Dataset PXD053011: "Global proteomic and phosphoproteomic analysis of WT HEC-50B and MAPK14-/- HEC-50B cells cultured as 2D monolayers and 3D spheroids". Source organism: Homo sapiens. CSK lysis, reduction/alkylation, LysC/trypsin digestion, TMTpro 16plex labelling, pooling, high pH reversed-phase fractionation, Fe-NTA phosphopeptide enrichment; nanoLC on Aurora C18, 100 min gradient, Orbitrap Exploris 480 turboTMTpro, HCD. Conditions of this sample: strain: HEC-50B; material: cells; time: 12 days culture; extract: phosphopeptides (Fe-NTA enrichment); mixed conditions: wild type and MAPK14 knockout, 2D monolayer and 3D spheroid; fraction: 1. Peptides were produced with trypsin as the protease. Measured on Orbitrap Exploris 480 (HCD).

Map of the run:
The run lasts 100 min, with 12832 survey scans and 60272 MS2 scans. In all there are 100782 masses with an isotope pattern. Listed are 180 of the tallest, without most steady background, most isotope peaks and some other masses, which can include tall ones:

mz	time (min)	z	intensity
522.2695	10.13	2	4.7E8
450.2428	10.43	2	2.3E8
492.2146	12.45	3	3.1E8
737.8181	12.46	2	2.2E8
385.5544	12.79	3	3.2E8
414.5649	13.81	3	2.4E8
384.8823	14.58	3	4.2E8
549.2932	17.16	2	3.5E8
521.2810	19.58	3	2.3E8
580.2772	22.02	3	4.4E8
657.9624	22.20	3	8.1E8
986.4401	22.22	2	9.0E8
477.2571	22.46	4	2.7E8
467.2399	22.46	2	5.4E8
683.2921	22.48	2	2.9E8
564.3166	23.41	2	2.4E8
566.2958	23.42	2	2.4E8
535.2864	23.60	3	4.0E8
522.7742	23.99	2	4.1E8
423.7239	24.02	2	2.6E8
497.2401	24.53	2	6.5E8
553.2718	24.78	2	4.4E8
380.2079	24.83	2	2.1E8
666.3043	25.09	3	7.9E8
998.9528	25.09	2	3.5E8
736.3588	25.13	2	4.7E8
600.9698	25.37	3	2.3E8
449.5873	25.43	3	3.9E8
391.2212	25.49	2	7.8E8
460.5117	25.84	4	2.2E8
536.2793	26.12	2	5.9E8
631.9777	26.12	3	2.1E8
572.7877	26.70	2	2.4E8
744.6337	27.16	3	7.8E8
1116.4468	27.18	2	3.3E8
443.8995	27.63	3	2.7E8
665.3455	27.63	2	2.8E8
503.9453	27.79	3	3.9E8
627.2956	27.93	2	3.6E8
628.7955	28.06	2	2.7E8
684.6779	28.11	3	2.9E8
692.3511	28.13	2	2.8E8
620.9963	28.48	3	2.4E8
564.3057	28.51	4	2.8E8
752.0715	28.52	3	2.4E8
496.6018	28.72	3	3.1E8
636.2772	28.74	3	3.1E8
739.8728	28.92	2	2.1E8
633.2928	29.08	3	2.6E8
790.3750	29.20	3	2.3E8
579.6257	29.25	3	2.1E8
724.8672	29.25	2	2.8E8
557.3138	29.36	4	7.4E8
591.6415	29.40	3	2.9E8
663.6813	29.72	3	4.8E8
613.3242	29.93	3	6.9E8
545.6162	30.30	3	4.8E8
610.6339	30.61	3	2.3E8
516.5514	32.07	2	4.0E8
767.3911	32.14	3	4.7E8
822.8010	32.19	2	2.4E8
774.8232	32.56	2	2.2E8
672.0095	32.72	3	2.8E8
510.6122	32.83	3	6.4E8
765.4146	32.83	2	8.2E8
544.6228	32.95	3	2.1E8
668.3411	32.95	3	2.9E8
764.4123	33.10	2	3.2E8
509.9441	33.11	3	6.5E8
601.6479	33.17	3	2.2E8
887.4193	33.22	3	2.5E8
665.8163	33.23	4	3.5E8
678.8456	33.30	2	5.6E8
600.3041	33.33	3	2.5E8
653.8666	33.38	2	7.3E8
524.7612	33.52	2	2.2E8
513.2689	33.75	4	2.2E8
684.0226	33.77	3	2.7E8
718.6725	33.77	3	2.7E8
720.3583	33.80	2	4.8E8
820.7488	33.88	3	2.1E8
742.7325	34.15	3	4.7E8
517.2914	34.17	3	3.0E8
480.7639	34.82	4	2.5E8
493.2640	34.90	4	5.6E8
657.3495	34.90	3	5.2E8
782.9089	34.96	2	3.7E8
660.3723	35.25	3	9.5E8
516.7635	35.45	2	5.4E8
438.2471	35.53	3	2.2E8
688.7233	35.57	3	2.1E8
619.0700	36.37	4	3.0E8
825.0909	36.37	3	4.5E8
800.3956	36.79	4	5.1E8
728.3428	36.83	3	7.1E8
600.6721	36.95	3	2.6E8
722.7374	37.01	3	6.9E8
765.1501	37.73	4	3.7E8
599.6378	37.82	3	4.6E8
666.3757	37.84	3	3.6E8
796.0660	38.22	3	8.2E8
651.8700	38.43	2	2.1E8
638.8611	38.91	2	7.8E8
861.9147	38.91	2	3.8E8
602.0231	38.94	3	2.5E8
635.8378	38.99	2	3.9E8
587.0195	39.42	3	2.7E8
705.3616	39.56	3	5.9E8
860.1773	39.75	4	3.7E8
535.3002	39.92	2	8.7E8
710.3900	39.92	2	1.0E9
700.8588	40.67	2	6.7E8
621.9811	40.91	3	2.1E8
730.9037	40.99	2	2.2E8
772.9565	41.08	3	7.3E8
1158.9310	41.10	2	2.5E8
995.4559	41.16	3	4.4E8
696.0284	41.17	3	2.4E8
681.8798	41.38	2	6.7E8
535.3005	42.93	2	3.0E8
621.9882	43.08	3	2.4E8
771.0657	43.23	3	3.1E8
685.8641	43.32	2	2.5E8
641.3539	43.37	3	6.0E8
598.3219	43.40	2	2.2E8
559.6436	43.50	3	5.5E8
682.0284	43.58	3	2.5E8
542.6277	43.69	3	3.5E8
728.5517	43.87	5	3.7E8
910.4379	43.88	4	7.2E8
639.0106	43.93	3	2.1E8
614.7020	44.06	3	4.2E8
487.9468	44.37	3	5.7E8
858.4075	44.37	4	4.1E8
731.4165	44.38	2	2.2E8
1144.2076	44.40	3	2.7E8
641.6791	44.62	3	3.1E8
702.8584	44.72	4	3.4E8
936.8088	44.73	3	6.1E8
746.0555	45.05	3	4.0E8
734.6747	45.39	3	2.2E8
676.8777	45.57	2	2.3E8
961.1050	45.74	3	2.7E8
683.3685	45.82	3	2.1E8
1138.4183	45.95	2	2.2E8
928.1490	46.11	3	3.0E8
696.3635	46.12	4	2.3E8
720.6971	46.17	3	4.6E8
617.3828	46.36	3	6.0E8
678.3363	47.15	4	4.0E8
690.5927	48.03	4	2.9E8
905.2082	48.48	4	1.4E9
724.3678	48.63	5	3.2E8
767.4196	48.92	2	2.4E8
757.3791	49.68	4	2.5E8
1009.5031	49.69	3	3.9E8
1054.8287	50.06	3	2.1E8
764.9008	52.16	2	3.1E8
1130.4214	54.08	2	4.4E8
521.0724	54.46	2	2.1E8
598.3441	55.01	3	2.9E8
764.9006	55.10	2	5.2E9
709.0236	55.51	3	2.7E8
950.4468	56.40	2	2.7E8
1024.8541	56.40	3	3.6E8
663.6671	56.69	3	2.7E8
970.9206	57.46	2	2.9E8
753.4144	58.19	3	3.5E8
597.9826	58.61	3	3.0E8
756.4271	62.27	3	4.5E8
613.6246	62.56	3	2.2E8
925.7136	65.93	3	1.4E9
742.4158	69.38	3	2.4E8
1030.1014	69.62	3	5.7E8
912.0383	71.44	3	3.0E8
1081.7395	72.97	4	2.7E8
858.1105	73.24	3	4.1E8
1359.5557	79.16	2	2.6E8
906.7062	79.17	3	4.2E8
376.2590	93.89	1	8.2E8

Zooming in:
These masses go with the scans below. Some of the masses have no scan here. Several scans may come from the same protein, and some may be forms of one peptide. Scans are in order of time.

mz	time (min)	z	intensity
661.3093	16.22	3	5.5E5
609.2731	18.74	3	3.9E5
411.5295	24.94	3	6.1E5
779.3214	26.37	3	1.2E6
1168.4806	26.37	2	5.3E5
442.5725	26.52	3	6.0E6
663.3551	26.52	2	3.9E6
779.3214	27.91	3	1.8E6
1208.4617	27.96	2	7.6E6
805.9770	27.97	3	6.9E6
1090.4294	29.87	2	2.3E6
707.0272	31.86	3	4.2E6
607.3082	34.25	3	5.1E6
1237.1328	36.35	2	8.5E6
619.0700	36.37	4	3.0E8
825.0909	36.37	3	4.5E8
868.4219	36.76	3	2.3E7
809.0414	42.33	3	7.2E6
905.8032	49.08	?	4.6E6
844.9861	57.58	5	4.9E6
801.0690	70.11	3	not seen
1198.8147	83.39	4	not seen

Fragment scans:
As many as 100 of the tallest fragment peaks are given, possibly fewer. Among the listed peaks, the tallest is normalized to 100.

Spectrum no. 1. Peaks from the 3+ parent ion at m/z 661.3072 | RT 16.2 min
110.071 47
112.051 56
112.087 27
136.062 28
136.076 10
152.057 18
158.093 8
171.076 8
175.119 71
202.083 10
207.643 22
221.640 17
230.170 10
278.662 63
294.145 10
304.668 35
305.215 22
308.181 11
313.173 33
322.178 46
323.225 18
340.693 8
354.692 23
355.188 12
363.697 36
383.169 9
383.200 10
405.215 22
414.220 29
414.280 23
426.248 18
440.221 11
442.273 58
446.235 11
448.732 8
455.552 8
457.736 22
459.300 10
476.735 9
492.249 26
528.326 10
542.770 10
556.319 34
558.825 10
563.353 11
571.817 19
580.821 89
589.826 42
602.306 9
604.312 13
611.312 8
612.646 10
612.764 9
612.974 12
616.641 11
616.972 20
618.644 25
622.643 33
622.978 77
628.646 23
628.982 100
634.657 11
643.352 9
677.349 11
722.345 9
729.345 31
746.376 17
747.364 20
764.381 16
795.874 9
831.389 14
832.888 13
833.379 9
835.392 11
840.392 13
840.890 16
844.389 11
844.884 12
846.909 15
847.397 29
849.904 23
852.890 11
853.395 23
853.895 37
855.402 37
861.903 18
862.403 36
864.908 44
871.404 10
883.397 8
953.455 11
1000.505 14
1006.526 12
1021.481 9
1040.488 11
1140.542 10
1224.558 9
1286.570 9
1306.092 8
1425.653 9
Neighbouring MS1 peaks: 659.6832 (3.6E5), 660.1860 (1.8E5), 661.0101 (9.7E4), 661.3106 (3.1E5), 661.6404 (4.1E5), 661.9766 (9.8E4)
Candidate peptides:
- [+304.2071]-HNST[+79.9663]TSSTSSGGYRR [leaning]
- [+304.2071]-HNSTTSSTSS[+79.9663]GGYRR [doubtful]
- [+304.2071]-HNSTT[+79.9663]SSTSSGGYRR [doubtful]
- [+304.2071]-HNS[+79.9663]TTSSTSSGGYRR [doubtful]
The doubt is over which residue is modified.
Ions assigned, assuming the first:
- imm H, 110.071
- imm R-NH3, 112.087
- imm Y, 136.076
- y_1-NH3, 158.093
- y_1, 175.119
- int(SGG), 202.083
- b_1^2+, 221.640
- b_2^2+, 278.662
- y_5^2+, 304.668
- intact tag, 305.215
- b_3-H2O^2+, 313.173
- b_3^2+, 322.178
- b_4-H3PO4^2+, 363.697
- b_5-H3PO4^2+, 414.220
- a_1, 414.280
- b_1, 442.273
- b_6-H3PO4^2+, 457.736
- y_9-H2O^2+, 476.735
- a_2, 528.326
- b_2, 556.319
- parent-H3PO4^3+, 628.646
- b_3, 643.352
- y_6-H2O, 677.349
- y_7-H2O, 764.381
- y_11-H2O, 1140.542

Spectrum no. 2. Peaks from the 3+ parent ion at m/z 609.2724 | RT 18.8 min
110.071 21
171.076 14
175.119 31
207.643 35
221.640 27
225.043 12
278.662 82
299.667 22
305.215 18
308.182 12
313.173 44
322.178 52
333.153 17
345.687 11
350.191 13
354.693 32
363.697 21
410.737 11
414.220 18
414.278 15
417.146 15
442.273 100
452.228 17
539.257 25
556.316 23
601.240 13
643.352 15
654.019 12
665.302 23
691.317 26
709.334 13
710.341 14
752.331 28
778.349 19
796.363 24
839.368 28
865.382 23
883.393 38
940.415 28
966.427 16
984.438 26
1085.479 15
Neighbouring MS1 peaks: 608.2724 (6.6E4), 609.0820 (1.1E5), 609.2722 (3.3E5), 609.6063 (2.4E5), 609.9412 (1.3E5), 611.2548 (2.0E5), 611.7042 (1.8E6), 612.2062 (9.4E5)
Candidate peptides:
- [+304.2071]-HNSTTSSTS[+79.9663]SGGYR [leaning]
- [+304.2071]-HNSTTSST[+79.9663]SSGGYR [doubtful]
- [+304.2071]-HNSTTSS[+79.9663]TSSGGYR [doubtful]
- [+304.2071]-HNSTTSSTSS[+79.9663]GGYR [doubtful]
The doubt is over which residue is modified.
Ions assigned, assuming the first:
- imm H, 110.071
- y_1, 175.119
- b_1^2+, 221.640
- b_2^2+, 278.662
- intact tag, 305.215
- b_3-H2O^2+, 313.173
- b_3^2+, 322.178
- b_4-H2O^2+, 363.697
- b_5-H2O^2+, 414.220
- a_1, 414.278
- b_1, 442.273
- y_4, 452.228
- y_5, 539.257
- b_2, 556.316
- b_3, 643.352
- y_8-H3PO4, 796.363
- y_9-H3PO4, 883.393
- y_10-H3PO4, 984.438
- y_11-H3PO4, 1085.479

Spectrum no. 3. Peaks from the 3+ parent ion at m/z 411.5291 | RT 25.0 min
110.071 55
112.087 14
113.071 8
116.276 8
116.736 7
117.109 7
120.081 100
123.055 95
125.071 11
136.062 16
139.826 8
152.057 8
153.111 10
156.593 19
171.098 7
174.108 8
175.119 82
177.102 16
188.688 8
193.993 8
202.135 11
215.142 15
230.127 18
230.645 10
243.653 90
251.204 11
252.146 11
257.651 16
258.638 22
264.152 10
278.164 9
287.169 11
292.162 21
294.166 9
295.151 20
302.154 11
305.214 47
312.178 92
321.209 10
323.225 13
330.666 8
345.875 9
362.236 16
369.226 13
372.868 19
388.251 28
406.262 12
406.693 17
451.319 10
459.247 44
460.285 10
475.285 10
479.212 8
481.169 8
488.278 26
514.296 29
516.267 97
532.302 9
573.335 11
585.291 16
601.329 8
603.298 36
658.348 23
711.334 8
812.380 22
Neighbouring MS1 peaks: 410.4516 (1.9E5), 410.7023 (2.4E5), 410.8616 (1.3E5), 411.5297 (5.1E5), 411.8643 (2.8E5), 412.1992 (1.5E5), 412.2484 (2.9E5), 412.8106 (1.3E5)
Candidate peptides:
- [+304.2071]-TS[+79.9663]GSGFHR [fairly confident]
- [+304.2071]-T[+79.9663]SGSGFHR [doubtful]
The doubt is over which residue is modified.
Ions assigned, assuming the first:
- imm H, 110.071
- imm R-NH3, 112.087
- imm F, 120.081
- y_2^2+, 156.593
- y_1, 175.119
- y_3^2+, 230.127
- y_4^2+, 258.638
- y_2-H2O, 294.166
- y_2-NH3, 295.151
- y_5^2+, 302.154
- intact tag, 305.214
- y_2, 312.178
- y_6^2+, 330.666
- b_1, 406.262
- y_3, 459.247
- b_2-H3PO4, 475.285
- y_4, 516.267
- b_3-H3PO4, 532.302
- y_5-H2O, 585.291
- y_5, 603.298

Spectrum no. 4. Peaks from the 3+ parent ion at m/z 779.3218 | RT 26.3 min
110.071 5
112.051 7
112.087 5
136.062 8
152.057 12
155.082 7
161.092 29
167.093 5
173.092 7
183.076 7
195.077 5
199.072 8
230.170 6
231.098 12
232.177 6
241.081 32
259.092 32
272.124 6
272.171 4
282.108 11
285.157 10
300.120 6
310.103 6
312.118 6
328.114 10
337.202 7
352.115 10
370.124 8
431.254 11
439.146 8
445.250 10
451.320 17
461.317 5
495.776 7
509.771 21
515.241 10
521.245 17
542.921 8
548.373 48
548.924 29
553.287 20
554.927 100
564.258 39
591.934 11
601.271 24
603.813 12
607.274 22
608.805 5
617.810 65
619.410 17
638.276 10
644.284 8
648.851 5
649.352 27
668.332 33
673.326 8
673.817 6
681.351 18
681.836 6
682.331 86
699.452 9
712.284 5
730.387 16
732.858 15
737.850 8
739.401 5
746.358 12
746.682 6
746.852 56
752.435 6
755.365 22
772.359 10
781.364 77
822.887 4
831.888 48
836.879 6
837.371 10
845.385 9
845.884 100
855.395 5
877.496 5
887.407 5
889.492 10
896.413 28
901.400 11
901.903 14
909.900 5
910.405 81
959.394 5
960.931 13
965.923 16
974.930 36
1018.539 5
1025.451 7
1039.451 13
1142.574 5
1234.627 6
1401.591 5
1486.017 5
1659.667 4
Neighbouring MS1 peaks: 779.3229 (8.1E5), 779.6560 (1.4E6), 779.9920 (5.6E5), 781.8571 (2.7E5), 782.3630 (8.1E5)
Candidate peptides:
- [+304.2071]-RQYHESEEES[+79.9663]EEEEAA [confident]
Ions assigned:
- imm H, 110.071
- imm R-NH3, 112.087
- y_2, 161.092
- y_3-H2O, 272.124
- b_4^2+, 445.250
- b_1, 461.317
- b_5^2+, 509.771
- b_6^2+, 553.287
- b_7-H2O^2+, 608.805
- b_7^2+, 617.810
- b_8-H2O^2+, 673.326
- b_8-NH3^2+, 673.817
- b_8^2+, 682.331
- b_9-H2O^2+, 737.850
- b_9^2+, 746.852
- b_3, 752.435
- b_10-H3PO4^2+, 781.364
- b_11-H3PO4^2+, 845.884
- b_4, 889.492
- b_12-H3PO4^2+, 910.405
- b_12^2+, 959.394
- b_13-H3PO4^2+, 974.930
- b_5, 1018.539
- b_14-H3PO4^2+, 1039.451

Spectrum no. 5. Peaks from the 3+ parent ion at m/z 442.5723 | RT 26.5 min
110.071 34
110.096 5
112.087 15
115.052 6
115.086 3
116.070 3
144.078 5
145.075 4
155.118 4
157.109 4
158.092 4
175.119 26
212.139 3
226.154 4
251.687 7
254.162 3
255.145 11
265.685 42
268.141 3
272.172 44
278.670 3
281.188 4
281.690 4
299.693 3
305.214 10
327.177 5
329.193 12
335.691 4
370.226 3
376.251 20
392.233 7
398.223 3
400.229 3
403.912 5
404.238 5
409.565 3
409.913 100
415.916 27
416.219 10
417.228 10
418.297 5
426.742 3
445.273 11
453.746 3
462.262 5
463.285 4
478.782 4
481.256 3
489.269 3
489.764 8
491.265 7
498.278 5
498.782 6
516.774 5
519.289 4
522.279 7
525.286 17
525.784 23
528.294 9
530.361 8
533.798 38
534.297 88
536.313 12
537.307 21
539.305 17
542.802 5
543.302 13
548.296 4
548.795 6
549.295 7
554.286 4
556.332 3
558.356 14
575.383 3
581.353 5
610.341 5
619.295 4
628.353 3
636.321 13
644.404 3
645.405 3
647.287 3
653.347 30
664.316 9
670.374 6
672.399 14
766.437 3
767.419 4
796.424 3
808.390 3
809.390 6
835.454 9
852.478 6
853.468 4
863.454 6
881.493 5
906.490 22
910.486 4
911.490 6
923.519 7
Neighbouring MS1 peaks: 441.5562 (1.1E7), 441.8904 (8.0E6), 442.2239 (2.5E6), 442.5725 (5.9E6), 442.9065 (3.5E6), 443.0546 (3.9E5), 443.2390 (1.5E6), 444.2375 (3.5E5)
Candidate peptides:
- [+304.2071]-AS[+79.9663]LNQRPR [confident]
Ions assigned:
- imm R-NH3, 112.087
- y_1-H2O, 157.109
- y_1-NH3, 158.092
- y_1, 175.119
- y_2-H2O, 254.162
- y_2-NH3, 255.145
- y_2, 272.172
- y_4^2+, 278.670
- intact tag, 305.214
- y_5-NH3^2+, 327.177
- y_5^2+, 335.691
- b_1, 376.251
- y_6^2+, 392.233
- parent-H3PO4^3+, 409.913
- y_7-H3PO4^2+, 426.742
- b_2-H3PO4, 445.273
- b_6-H3PO4^2+, 478.782
- y_4-NH3, 539.305
- y_4, 556.332
- b_3-H3PO4, 558.356
- y_5-NH3, 653.347
- y_5, 670.374
- b_4-H3PO4, 672.399
- y_6-NH3, 766.437
- y_7-H3PO4, 852.478

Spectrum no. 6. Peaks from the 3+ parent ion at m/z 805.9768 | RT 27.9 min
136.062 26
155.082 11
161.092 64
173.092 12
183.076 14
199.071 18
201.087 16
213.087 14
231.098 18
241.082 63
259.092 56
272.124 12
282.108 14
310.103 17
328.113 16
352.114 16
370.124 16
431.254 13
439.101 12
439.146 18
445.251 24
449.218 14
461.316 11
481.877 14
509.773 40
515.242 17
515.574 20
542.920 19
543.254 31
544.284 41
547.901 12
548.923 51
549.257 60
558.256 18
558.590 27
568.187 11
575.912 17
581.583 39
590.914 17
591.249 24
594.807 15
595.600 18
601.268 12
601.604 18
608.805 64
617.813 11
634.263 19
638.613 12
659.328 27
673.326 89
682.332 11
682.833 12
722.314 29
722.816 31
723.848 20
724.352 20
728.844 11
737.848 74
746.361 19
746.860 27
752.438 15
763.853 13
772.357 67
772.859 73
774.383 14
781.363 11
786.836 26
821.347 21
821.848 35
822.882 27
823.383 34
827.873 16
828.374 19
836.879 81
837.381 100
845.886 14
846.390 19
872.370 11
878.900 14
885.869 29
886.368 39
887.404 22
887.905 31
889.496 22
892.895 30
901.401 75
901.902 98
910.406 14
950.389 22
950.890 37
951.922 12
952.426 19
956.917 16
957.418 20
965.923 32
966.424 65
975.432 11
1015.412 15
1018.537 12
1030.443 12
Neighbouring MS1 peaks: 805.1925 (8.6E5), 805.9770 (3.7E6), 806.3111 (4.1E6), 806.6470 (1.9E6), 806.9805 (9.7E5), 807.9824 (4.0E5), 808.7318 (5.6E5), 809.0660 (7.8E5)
Compared with scan 4, the neutral mass is about 79.97 Da heavier. Recurring here: scan 4's b_1, b_3, b_4, b_4^2+, b_5, b_5^2+ and y_2. Moved by the same mass, divided by the ion's charge: scan 4's b_8^2+ to 722.314, b_9^2+ to 786.836.
Candidate peptides:
- [+304.2071]-RQYHES[+79.9663]EEES[+79.9663]EEEEAA [confident]
Ions assigned:
- y_2, 161.092
- y_3-H2O, 272.124
- b_4^2+, 445.251
- b_1, 461.316
- b_5^2+, 509.773
- b_6-H3PO4^2+, 544.284
- b_7-H3PO4^2+, 608.805
- b_8-H3PO4^2+, 673.326
- b_8^2+, 722.314
- b_8^2+ isotope, 722.816
- b_9-H3PO4^2+, 737.848
- b_3, 752.438
- b_9^2+, 786.836
- b_10-H3PO4^2+, 821.347
- b_10-H3PO4^2+ isotope, 821.848
- b_11-H3PO4^2+, 885.869
- b_11-H3PO4^2+ isotope, 886.368
- b_4, 889.496
- b_12-H3PO4^2+, 950.389
- b_12-H3PO4^2+ isotope, 950.890
- b_5, 1018.537

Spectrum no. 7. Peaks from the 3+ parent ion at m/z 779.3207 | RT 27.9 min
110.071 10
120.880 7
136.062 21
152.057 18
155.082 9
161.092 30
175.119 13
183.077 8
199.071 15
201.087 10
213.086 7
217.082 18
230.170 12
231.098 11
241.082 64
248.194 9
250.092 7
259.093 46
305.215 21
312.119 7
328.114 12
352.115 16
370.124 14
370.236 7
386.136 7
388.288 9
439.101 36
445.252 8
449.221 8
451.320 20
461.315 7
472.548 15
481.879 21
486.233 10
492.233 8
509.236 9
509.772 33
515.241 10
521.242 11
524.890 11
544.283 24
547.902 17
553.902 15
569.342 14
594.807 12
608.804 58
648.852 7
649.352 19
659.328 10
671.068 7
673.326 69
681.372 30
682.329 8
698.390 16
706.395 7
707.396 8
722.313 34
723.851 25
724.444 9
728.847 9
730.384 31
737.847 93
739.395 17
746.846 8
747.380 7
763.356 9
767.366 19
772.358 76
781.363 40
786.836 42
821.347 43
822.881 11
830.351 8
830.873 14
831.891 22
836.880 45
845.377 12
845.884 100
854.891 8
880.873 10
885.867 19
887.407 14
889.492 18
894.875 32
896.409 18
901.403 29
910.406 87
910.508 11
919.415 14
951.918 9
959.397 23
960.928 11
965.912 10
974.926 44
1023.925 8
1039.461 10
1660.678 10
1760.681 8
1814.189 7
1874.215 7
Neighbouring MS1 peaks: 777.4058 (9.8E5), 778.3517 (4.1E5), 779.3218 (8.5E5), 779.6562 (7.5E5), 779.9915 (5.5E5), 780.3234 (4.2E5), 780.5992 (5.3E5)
The same precursor as scan 4, but 2 min later. A modification may sit on another residue here, which would move the fragments between the two sites. The peaks in common include that scan's b_1, b_4, b_4^2+, b_5^2+, b_12^2+ and y_2.
Candidate peptides:
- [+304.2071]-RQYHES[+79.9663]EEESEEEEAA [confident]
Ions assigned:
- imm H, 110.071
- y_2, 161.092
- int(EA-H2O), 183.077
- int(ES-H2O), 199.071
- int(EA), 201.087
- int(ES), 217.082
- int(EE-CO), 231.098
- int(EE-H2O), 241.082
- int(EE), 259.093
- intact tag, 305.215
- b_4^2+, 445.252
- b_1, 461.315
- b_5^2+, 509.772
- b_6-H3PO4^2+, 544.283
- b_7-H3PO4^2+, 608.804
- b_8-H3PO4^2+, 673.326
- b_8^2+, 722.313
- a_3, 724.444
- b_9-H3PO4^2+, 737.847
- b_10-H3PO4^2+, 781.363
- b_9^2+, 786.836
- b_10-H2O^2+, 821.347
- b_10^2+, 830.351
- b_11-H3PO4^2+, 845.884
- b_11-H2O^2+, 885.867
- b_4, 889.492
- b_11^2+, 894.875
- b_12-H3PO4^2+, 910.406
- b_12^2+, 959.397
- b_13-H3PO4^2+, 974.926
- b_13^2+, 1023.925

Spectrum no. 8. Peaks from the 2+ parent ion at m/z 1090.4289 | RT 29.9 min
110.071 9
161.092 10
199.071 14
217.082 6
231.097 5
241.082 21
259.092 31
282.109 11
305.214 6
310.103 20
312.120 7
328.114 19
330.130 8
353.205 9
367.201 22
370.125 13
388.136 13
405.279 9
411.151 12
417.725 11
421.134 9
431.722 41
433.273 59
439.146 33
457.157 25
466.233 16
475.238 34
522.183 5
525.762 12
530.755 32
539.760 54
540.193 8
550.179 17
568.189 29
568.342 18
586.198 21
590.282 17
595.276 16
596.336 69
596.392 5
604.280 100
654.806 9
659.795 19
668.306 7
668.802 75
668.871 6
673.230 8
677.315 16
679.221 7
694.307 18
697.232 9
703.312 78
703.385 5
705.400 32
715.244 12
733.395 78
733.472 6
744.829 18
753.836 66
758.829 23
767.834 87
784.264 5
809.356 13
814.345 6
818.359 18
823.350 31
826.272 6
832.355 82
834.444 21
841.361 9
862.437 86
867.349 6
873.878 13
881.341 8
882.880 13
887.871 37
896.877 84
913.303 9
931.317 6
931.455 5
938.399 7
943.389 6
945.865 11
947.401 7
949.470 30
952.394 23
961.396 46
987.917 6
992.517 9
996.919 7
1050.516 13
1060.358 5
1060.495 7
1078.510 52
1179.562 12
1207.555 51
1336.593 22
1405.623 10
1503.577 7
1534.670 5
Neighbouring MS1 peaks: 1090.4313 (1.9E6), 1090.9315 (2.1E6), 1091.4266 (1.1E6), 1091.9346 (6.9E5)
Compared with scan 7, this peptide measures about 156.10 Da lighter. Recurring here: that scan's y_2. Moved by the same mass, divided by the ion's charge: scan 7's b_4 to 733.395 (b_3 here), b_12^2+ to 881.341 (b_11^2+ here), b_13^2+ to 945.865 (b_12^2+ here).
Candidate peptides:
- [+304.2071]-QYHESEEES[+79.9663]EEEEAA [confident]
Ions assigned:
- imm H, 110.071
- y_2, 161.092
- int(ES-H2O), 199.071
- int(ES), 217.082
- int(EE-CO), 231.097
- int(EE-H2O), 241.082
- int(EE), 259.092
- intact tag, 305.214
- int(EEA-H2O), 312.120
- int(EEA), 330.130
- int(EEE-H2O), 370.125
- int(EEE), 388.136
- a_1, 405.279
- b_1, 433.273
- a_2, 568.342
- b_7-H2O^2+, 595.276
- b_2, 596.336
- b_7^2+, 604.280
- b_8-H2O^2+, 659.795
- b_8^2+, 668.802
- b_9-H3PO4^2+, 703.312
- a_3, 705.400
- b_3, 733.395
- b_10-H3PO4^2+, 767.834
- b_11-H3PO4^2+, 832.355
- a_4, 834.444
- b_4, 862.437
- b_11^2+, 881.341
- b_12-H3PO4^2+, 896.877
- b_5-H2O, 931.455
- b_12^2+, 945.865
- b_5, 949.470
- b_13-H3PO4^2+, 961.396
- b_14-H3PO4^2+, 996.919
- a_6, 1050.516
- b_6-H2O, 1060.495
- b_6, 1078.510
- a_7, 1179.562
- b_7, 1207.555
- b_8, 1336.593
- b_9-H3PO4, 1405.623
- b_10-H3PO4, 1534.670

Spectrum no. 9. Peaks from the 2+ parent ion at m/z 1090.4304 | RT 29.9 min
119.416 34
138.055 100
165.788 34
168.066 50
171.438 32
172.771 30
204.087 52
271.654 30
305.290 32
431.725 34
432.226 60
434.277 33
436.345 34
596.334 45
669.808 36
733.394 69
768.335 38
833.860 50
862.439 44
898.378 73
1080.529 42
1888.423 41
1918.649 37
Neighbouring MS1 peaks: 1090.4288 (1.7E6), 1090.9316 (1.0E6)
Candidate peptides:
- [+304.2071]-QYHESEEES[+79.9663]EEEEAA [tentative]
- [+304.2071]-QYHES[+79.9663]EEESEEEEAA [doubtful]
The doubt is over which residue is modified.
Ions assigned, assuming the first:
- b_2, 596.334
- b_3, 733.394
- b_4, 862.439

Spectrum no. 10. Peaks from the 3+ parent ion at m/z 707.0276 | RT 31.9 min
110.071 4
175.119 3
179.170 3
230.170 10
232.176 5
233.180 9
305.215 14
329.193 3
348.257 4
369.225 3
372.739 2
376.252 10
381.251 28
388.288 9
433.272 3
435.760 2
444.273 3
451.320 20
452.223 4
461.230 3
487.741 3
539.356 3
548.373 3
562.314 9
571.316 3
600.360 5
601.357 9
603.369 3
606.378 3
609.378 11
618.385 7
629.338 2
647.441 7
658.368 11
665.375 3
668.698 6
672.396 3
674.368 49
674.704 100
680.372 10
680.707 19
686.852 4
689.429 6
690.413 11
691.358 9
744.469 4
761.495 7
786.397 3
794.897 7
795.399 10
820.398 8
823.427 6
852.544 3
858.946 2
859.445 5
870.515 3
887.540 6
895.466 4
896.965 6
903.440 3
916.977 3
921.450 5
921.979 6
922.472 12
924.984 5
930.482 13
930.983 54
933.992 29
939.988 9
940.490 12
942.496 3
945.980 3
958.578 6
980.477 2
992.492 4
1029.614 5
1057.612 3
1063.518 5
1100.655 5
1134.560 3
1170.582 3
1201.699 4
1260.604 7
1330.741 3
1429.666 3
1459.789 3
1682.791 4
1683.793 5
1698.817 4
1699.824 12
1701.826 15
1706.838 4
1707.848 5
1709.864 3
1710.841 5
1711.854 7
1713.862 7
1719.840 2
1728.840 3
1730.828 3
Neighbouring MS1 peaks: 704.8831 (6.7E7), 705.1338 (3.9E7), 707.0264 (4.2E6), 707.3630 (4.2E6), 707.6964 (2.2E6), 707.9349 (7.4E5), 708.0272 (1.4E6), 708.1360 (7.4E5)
Candidate peptides:
- [+304.2071]-AGEEETAAAGS[+79.9663]PGRK[+304.2071] [confident]
Ions assigned:
- intact tag, 305.215
- a_1, 348.257
- y_4-NH3^2+, 372.739
- b_1, 376.252
- y_4^2+, 381.251
- b_2, 433.272
- y_6-H3PO4^2+, 444.273
- y_1, 451.320
- b_3, 562.314
- y_10-H3PO4^2+, 601.357
- parent-H3PO4^3+, 674.368
- parent-H3PO4^3+ isotope, 674.704
- b_4, 691.358
- y_4-NH3, 744.469
- y_4, 761.495
- b_5, 820.398
- y_14-H3PO4^2+, 823.427
- y_6-H3PO4, 887.540
- b_6-H2O, 903.440
- b_6, 921.450
- y_7-H3PO4, 958.578
- b_7, 992.492
- y_8-H3PO4, 1029.614
- b_8, 1063.518
- y_9-H3PO4, 1100.655
- b_9, 1134.560
- y_10-H3PO4, 1201.699
- b_11-H3PO4, 1260.604
- y_11-H3PO4, 1330.741
- y_12-H3PO4, 1459.789

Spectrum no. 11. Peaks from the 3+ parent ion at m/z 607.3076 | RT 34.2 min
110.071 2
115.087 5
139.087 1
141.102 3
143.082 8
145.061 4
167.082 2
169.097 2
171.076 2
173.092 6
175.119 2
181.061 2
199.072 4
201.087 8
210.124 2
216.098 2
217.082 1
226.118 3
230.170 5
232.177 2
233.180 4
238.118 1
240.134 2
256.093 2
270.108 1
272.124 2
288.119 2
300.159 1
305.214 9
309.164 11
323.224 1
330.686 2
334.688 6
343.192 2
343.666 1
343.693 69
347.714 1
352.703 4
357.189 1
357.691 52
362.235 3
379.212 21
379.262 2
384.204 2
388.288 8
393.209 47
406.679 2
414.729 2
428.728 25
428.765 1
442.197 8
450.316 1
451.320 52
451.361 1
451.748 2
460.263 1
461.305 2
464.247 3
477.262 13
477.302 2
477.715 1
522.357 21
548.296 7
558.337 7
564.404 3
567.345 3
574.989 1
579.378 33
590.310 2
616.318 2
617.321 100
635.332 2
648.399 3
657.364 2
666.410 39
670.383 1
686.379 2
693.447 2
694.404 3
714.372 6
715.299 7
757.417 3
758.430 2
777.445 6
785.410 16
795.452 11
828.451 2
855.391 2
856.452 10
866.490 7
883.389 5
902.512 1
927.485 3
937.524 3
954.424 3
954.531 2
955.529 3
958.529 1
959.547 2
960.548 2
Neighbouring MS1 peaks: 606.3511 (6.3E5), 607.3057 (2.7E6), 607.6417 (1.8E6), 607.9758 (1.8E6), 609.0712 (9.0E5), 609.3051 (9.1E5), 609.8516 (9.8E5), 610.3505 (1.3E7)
Candidate peptides:
- [+304.2071]-GDAS[+79.9663]PAAAESGAK[+304.2071] [confident]
Ions assigned:
- int(AA-CO), 115.087
- int(PA-CO), 141.102
- int(AA), 143.082
- int(SG), 145.061
- int(PA), 169.097
- int(AE-CO), 173.092
- int(ES-H2O), 199.072
- int(AE), 201.087
- int(SGA), 216.098
- int(ES), 217.082
- int(PAA), 240.134
- int(AES-H2O), 270.108
- int(AAE), 272.124
- int(AES), 288.119
- intact tag, 305.214
- b_1, 362.235
- y_1, 451.320
- y_7-H2O^2+, 460.263
- b_2, 477.262
- y_2, 522.357
- b_3, 548.296
- y_3, 579.378
- b_4-H3PO4, 617.321
- y_4-H2O, 648.399
- y_4, 666.410
- b_5-H3PO4, 714.372
- b_4, 715.299
- y_5-H2O, 777.445
- b_6-H3PO4, 785.410
- y_5, 795.452
- a_6, 855.391
- b_7-H3PO4, 856.452
- y_6, 866.490
- b_6, 883.389
- b_8-H3PO4, 927.485
- y_7, 937.524
- b_7, 954.424

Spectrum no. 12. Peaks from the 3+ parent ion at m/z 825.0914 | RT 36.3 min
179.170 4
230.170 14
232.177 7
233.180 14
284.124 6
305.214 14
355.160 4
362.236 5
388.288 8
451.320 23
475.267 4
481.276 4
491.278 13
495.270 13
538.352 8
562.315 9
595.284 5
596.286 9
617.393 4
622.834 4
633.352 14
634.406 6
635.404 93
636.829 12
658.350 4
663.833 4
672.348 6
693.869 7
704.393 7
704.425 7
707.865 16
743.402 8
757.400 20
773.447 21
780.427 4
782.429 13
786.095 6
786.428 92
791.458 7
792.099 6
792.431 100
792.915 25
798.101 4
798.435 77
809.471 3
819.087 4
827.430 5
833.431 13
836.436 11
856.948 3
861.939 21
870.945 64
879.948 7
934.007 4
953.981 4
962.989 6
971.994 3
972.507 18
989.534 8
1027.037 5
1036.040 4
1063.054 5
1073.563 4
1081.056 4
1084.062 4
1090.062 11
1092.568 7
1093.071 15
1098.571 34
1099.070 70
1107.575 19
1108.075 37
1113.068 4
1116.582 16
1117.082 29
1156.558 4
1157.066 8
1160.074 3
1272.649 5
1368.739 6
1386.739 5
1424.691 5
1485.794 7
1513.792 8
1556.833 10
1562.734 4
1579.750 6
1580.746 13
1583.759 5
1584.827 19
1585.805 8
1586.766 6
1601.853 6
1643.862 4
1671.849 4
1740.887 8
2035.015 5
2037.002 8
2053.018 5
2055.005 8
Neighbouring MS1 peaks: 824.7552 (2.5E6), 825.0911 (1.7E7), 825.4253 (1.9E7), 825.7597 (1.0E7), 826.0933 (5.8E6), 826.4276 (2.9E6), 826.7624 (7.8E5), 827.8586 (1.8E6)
Candidate peptides:
- [+304.2071]-GEAAAERPGEAAVASS[+79.9663]PSK[+304.2071] [confident]
Ions assigned:
- int(PGE), 284.124
- intact tag, 305.214
- int(PGEA), 355.160
- b_1, 362.236
- y_1, 451.320
- b_2, 491.278
- b_7^2+, 495.270
- y_2, 538.352
- b_3, 562.315
- y_3-H2O, 617.393
- b_4, 633.352
- y_3, 635.404
- b_10^2+, 636.829
- b_11-NH3^2+, 663.833
- b_11^2+, 672.348
- b_5, 704.393
- y_4-H3PO4, 704.425
- b_12^2+, 707.865
- b_13^2+, 757.400
- y_5-H3PO4, 791.458
- parent-H3PO4^3+, 792.431
- b_14^2+, 792.915
- parent-H2O^3+, 819.087
- b_15-H2O^2+, 827.430
- b_6, 833.431
- b_15^2+, 836.436
- b_16-H3PO4^2+, 870.945
- b_18-H3PO4^2+, 962.989
- b_7-NH3, 972.507
- b_7, 989.534
- b_10, 1272.649
- a_13, 1485.794
- b_13, 1513.792
- a_14, 1556.833
- b_14, 1584.827
- a_15, 1643.862
- b_15, 1671.849
- b_16-H3PO4, 1740.887

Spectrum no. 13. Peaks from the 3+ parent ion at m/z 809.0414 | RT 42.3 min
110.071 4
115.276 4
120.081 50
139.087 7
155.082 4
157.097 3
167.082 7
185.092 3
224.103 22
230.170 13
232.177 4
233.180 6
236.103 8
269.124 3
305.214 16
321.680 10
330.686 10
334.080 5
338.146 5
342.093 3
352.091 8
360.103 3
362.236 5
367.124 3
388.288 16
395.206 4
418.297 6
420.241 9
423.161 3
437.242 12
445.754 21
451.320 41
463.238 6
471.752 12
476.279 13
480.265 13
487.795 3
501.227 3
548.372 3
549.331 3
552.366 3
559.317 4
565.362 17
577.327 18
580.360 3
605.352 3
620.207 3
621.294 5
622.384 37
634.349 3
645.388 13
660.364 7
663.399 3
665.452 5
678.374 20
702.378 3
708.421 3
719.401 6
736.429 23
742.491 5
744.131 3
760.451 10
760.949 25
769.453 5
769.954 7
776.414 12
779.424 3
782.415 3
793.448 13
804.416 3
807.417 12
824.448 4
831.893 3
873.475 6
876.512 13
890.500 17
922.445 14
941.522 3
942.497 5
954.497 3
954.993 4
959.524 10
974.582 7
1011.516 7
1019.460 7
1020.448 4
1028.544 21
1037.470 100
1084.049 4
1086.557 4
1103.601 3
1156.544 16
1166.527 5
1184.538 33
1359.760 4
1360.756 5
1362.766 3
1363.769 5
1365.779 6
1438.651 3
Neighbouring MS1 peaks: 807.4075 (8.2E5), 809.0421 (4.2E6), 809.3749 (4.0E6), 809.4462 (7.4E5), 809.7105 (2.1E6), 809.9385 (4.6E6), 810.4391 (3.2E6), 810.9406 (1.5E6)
Candidate peptides:
- [+304.2071]-GNTTEDDFPSS[+79.9663]PGNGNK[+304.2071] [fairly confident]
Ions assigned:
- imm F, 120.081
- int(PG), 155.082
- int(PS-CO), 157.097
- int(PS-H2O), 167.082
- int(PS), 185.092
- int(PGN), 269.124
- intact tag, 305.214
- int(PSS[+79.9663]-H2O), 334.080
- int(EDD-H2O), 342.093
- int(PSS[+79.9663]), 352.091
- int(EDD), 360.103
- b_1, 362.236
- y_6-NH3^2+, 437.242
- y_6^2+, 445.754
- y_1, 451.320
- b_2, 476.279
- y_7-H3PO4^2+, 480.265
- a_3, 549.331
- b_3-H2O, 559.317
- y_2, 565.362
- b_3, 577.327
- y_3-NH3, 605.352
- int(PSS[+79.9663]PGN), 620.207
- y_9^2+, 621.294
- y_3, 622.384
- b_4-H2O, 660.364
- b_4, 678.374
- y_4-NH3, 719.401
- y_4, 736.429
- a_5, 779.424
- y_5, 793.448
- b_5, 807.417
- y_6-NH3, 873.475
- y_6, 890.500
- b_6, 922.445
- y_7-H3PO4, 959.524
- b_7-H2O, 1019.460
- b_7-NH3, 1020.448
- b_7, 1037.470
- a_8, 1156.544
- b_8-H2O, 1166.527
- b_8, 1184.538

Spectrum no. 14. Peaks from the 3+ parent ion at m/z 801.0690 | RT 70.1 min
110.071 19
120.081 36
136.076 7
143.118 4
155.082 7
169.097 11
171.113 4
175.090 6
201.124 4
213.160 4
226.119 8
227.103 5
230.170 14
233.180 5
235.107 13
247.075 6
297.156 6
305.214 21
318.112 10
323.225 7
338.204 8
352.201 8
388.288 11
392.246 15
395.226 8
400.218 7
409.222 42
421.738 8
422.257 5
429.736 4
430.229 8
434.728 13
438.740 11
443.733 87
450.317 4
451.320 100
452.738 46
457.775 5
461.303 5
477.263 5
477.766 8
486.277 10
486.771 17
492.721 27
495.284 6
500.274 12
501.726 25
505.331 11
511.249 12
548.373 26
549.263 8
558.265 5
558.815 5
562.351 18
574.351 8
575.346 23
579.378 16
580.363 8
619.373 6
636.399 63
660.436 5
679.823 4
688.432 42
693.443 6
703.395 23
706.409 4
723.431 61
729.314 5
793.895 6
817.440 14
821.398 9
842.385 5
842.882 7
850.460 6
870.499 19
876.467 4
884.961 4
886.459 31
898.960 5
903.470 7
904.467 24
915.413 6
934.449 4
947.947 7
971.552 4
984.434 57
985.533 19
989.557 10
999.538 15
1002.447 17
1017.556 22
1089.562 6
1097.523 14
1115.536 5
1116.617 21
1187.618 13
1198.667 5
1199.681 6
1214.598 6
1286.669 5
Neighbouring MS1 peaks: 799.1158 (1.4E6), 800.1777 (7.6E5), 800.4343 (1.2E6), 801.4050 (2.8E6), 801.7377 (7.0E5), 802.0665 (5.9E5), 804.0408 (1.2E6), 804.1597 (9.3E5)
Candidate peptides:
- [+304.2071]-SIS[+79.9663]ENSLVAMDFSGQK[+304.2071] [confident]
Ions assigned:
- imm F, 120.081
- int(VA-CO), 143.118
- int(VA), 171.113
- int(SL), 201.124
- int(LV), 213.160
- int(FS), 235.107
- int(MD), 247.075
- intact tag, 305.214
- int(AMD), 318.112
- b_1, 392.246
- y_1, 451.320
- b_2, 505.331
- y_2-NH3, 562.351
- b_3-H3PO4, 574.351
- y_2, 579.378
- y_3-NH3, 619.373
- y_3, 636.399
- b_4-H3PO4, 703.395
- y_4-NH3, 706.409
- y_4, 723.431
- b_5-H3PO4, 817.440
- y_5, 870.499
- b_6-H3PO4, 904.467
- b_5, 915.413
- b_6-H2O, 984.434
- y_6, 985.533
- b_6, 1002.447
- b_7-H3PO4, 1017.556
- b_7-H2O, 1097.523
- b_7, 1115.536
- b_8-H3PO4, 1116.617
- b_8, 1214.598
- y_9, 1286.669

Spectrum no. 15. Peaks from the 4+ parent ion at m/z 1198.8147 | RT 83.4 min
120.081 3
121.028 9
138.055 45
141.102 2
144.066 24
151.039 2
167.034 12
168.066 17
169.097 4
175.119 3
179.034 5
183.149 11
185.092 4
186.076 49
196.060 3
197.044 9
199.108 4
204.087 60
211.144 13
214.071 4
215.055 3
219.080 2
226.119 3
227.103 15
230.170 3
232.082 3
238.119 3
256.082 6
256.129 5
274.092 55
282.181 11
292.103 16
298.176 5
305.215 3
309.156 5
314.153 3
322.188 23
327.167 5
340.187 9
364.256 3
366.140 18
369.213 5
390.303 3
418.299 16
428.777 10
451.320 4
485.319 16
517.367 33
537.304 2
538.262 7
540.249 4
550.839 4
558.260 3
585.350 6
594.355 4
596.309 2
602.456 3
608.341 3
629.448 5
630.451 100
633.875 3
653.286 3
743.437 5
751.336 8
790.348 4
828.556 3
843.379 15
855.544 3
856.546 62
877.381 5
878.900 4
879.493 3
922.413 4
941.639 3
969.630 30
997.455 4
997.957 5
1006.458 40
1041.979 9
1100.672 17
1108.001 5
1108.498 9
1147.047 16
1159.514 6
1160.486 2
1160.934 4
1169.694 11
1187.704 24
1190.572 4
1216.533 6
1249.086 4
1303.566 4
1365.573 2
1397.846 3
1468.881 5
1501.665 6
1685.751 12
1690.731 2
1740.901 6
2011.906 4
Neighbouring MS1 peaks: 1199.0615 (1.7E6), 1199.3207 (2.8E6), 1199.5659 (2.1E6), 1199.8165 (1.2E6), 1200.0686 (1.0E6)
Candidate peptides: unknown

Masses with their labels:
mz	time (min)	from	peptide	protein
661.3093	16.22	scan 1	[+304.2071]-HNST[+79.9663]TSSTSSGGYRR (site uncertain)	ABI1
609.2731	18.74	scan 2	[+304.2071]-HNSTTSSTS[+79.9663]SGGYR (site uncertain)	ABI1
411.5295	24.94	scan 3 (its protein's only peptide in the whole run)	[+304.2071]-TS[+79.9663]GSGFHR (site uncertain)	WTAP (rests on one peptide)
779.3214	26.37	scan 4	[+304.2071]-RQYHESEEES[+79.9663]EEEEAA	EIF1AD
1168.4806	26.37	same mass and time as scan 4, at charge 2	[+304.2071]-RQYHESEEES[+79.9663]EEEEAA	EIF1AD
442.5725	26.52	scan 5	[+304.2071]-AS[+79.9663]LNQRPR	ABI1
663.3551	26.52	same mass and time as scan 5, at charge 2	[+304.2071]-AS[+79.9663]LNQRPR	ABI1
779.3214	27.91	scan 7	[+304.2071]-RQYHES[+79.9663]EEESEEEEAA	EIF1AD
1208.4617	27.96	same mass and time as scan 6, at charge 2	[+304.2071]-RQYHES[+79.9663]EEES[+79.9663]EEEEAA	EIF1AD
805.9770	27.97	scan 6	[+304.2071]-RQYHES[+79.9663]EEES[+79.9663]EEEEAA	EIF1AD
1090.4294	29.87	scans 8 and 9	[+304.2071]-QYHESEEES[+79.9663]EEEEAA	EIF1AD
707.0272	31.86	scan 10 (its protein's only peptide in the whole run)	[+304.2071]-AGEEETAAAGS[+79.9663]PGRK[+304.2071]	CREBZF (rests on one peptide)
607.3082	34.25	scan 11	[+304.2071]-GDAS[+79.9663]PAAAESGAK[+304.2071]	MARCKS
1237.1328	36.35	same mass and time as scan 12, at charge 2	[+304.2071]-GEAAAERPGEAAVASS[+79.9663]PSK[+304.2071]	MARCKS
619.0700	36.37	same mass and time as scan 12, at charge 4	[+304.2071]-GEAAAERPGEAAVASS[+79.9663]PSK[+304.2071]	MARCKS
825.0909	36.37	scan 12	[+304.2071]-GEAAAERPGEAAVASS[+79.9663]PSK[+304.2071]	MARCKS
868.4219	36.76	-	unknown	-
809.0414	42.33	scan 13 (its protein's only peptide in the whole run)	[+304.2071]-GNTTEDDFPSS[+79.9663]PGNGNK[+304.2071]	WTAP (rests on one peptide)
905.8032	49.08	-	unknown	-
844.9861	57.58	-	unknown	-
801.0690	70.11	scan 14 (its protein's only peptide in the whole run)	[+304.2071]-SIS[+79.9663]ENSLVAMDFSGQK[+304.2071]	GRB14 (rests on one peptide)
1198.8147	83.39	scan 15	unknown	-

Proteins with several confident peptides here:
- Scans 1, 2 and 5: 3 peptides of Abl interactor 1 (ABI1, Q8IZP0). These scans cover residues 230-237 and 321-335 of its 508 residues.
- Scans 3 and 13: 2 peptides of Pre-mRNA-splicing regulator WTAP (WTAP, Q15007). These scans cover residues 287-294 and 296-312 of its 396 residues.
- Scans 4, 6, 7 and 8: 2 peptides of Probable RNA-binding protein EIF1AD (EIF1AD, Q8N9N8). These scans cover residues 150-165 of its 165 residues. Scan 9 may belong here too.
- Scans 11 and 12: 2 peptides of Myristoylated alanine-rich C-kinase substrate (MARCKS, P29966). These scans cover residues 12-30 and 43-55 of its 332 residues.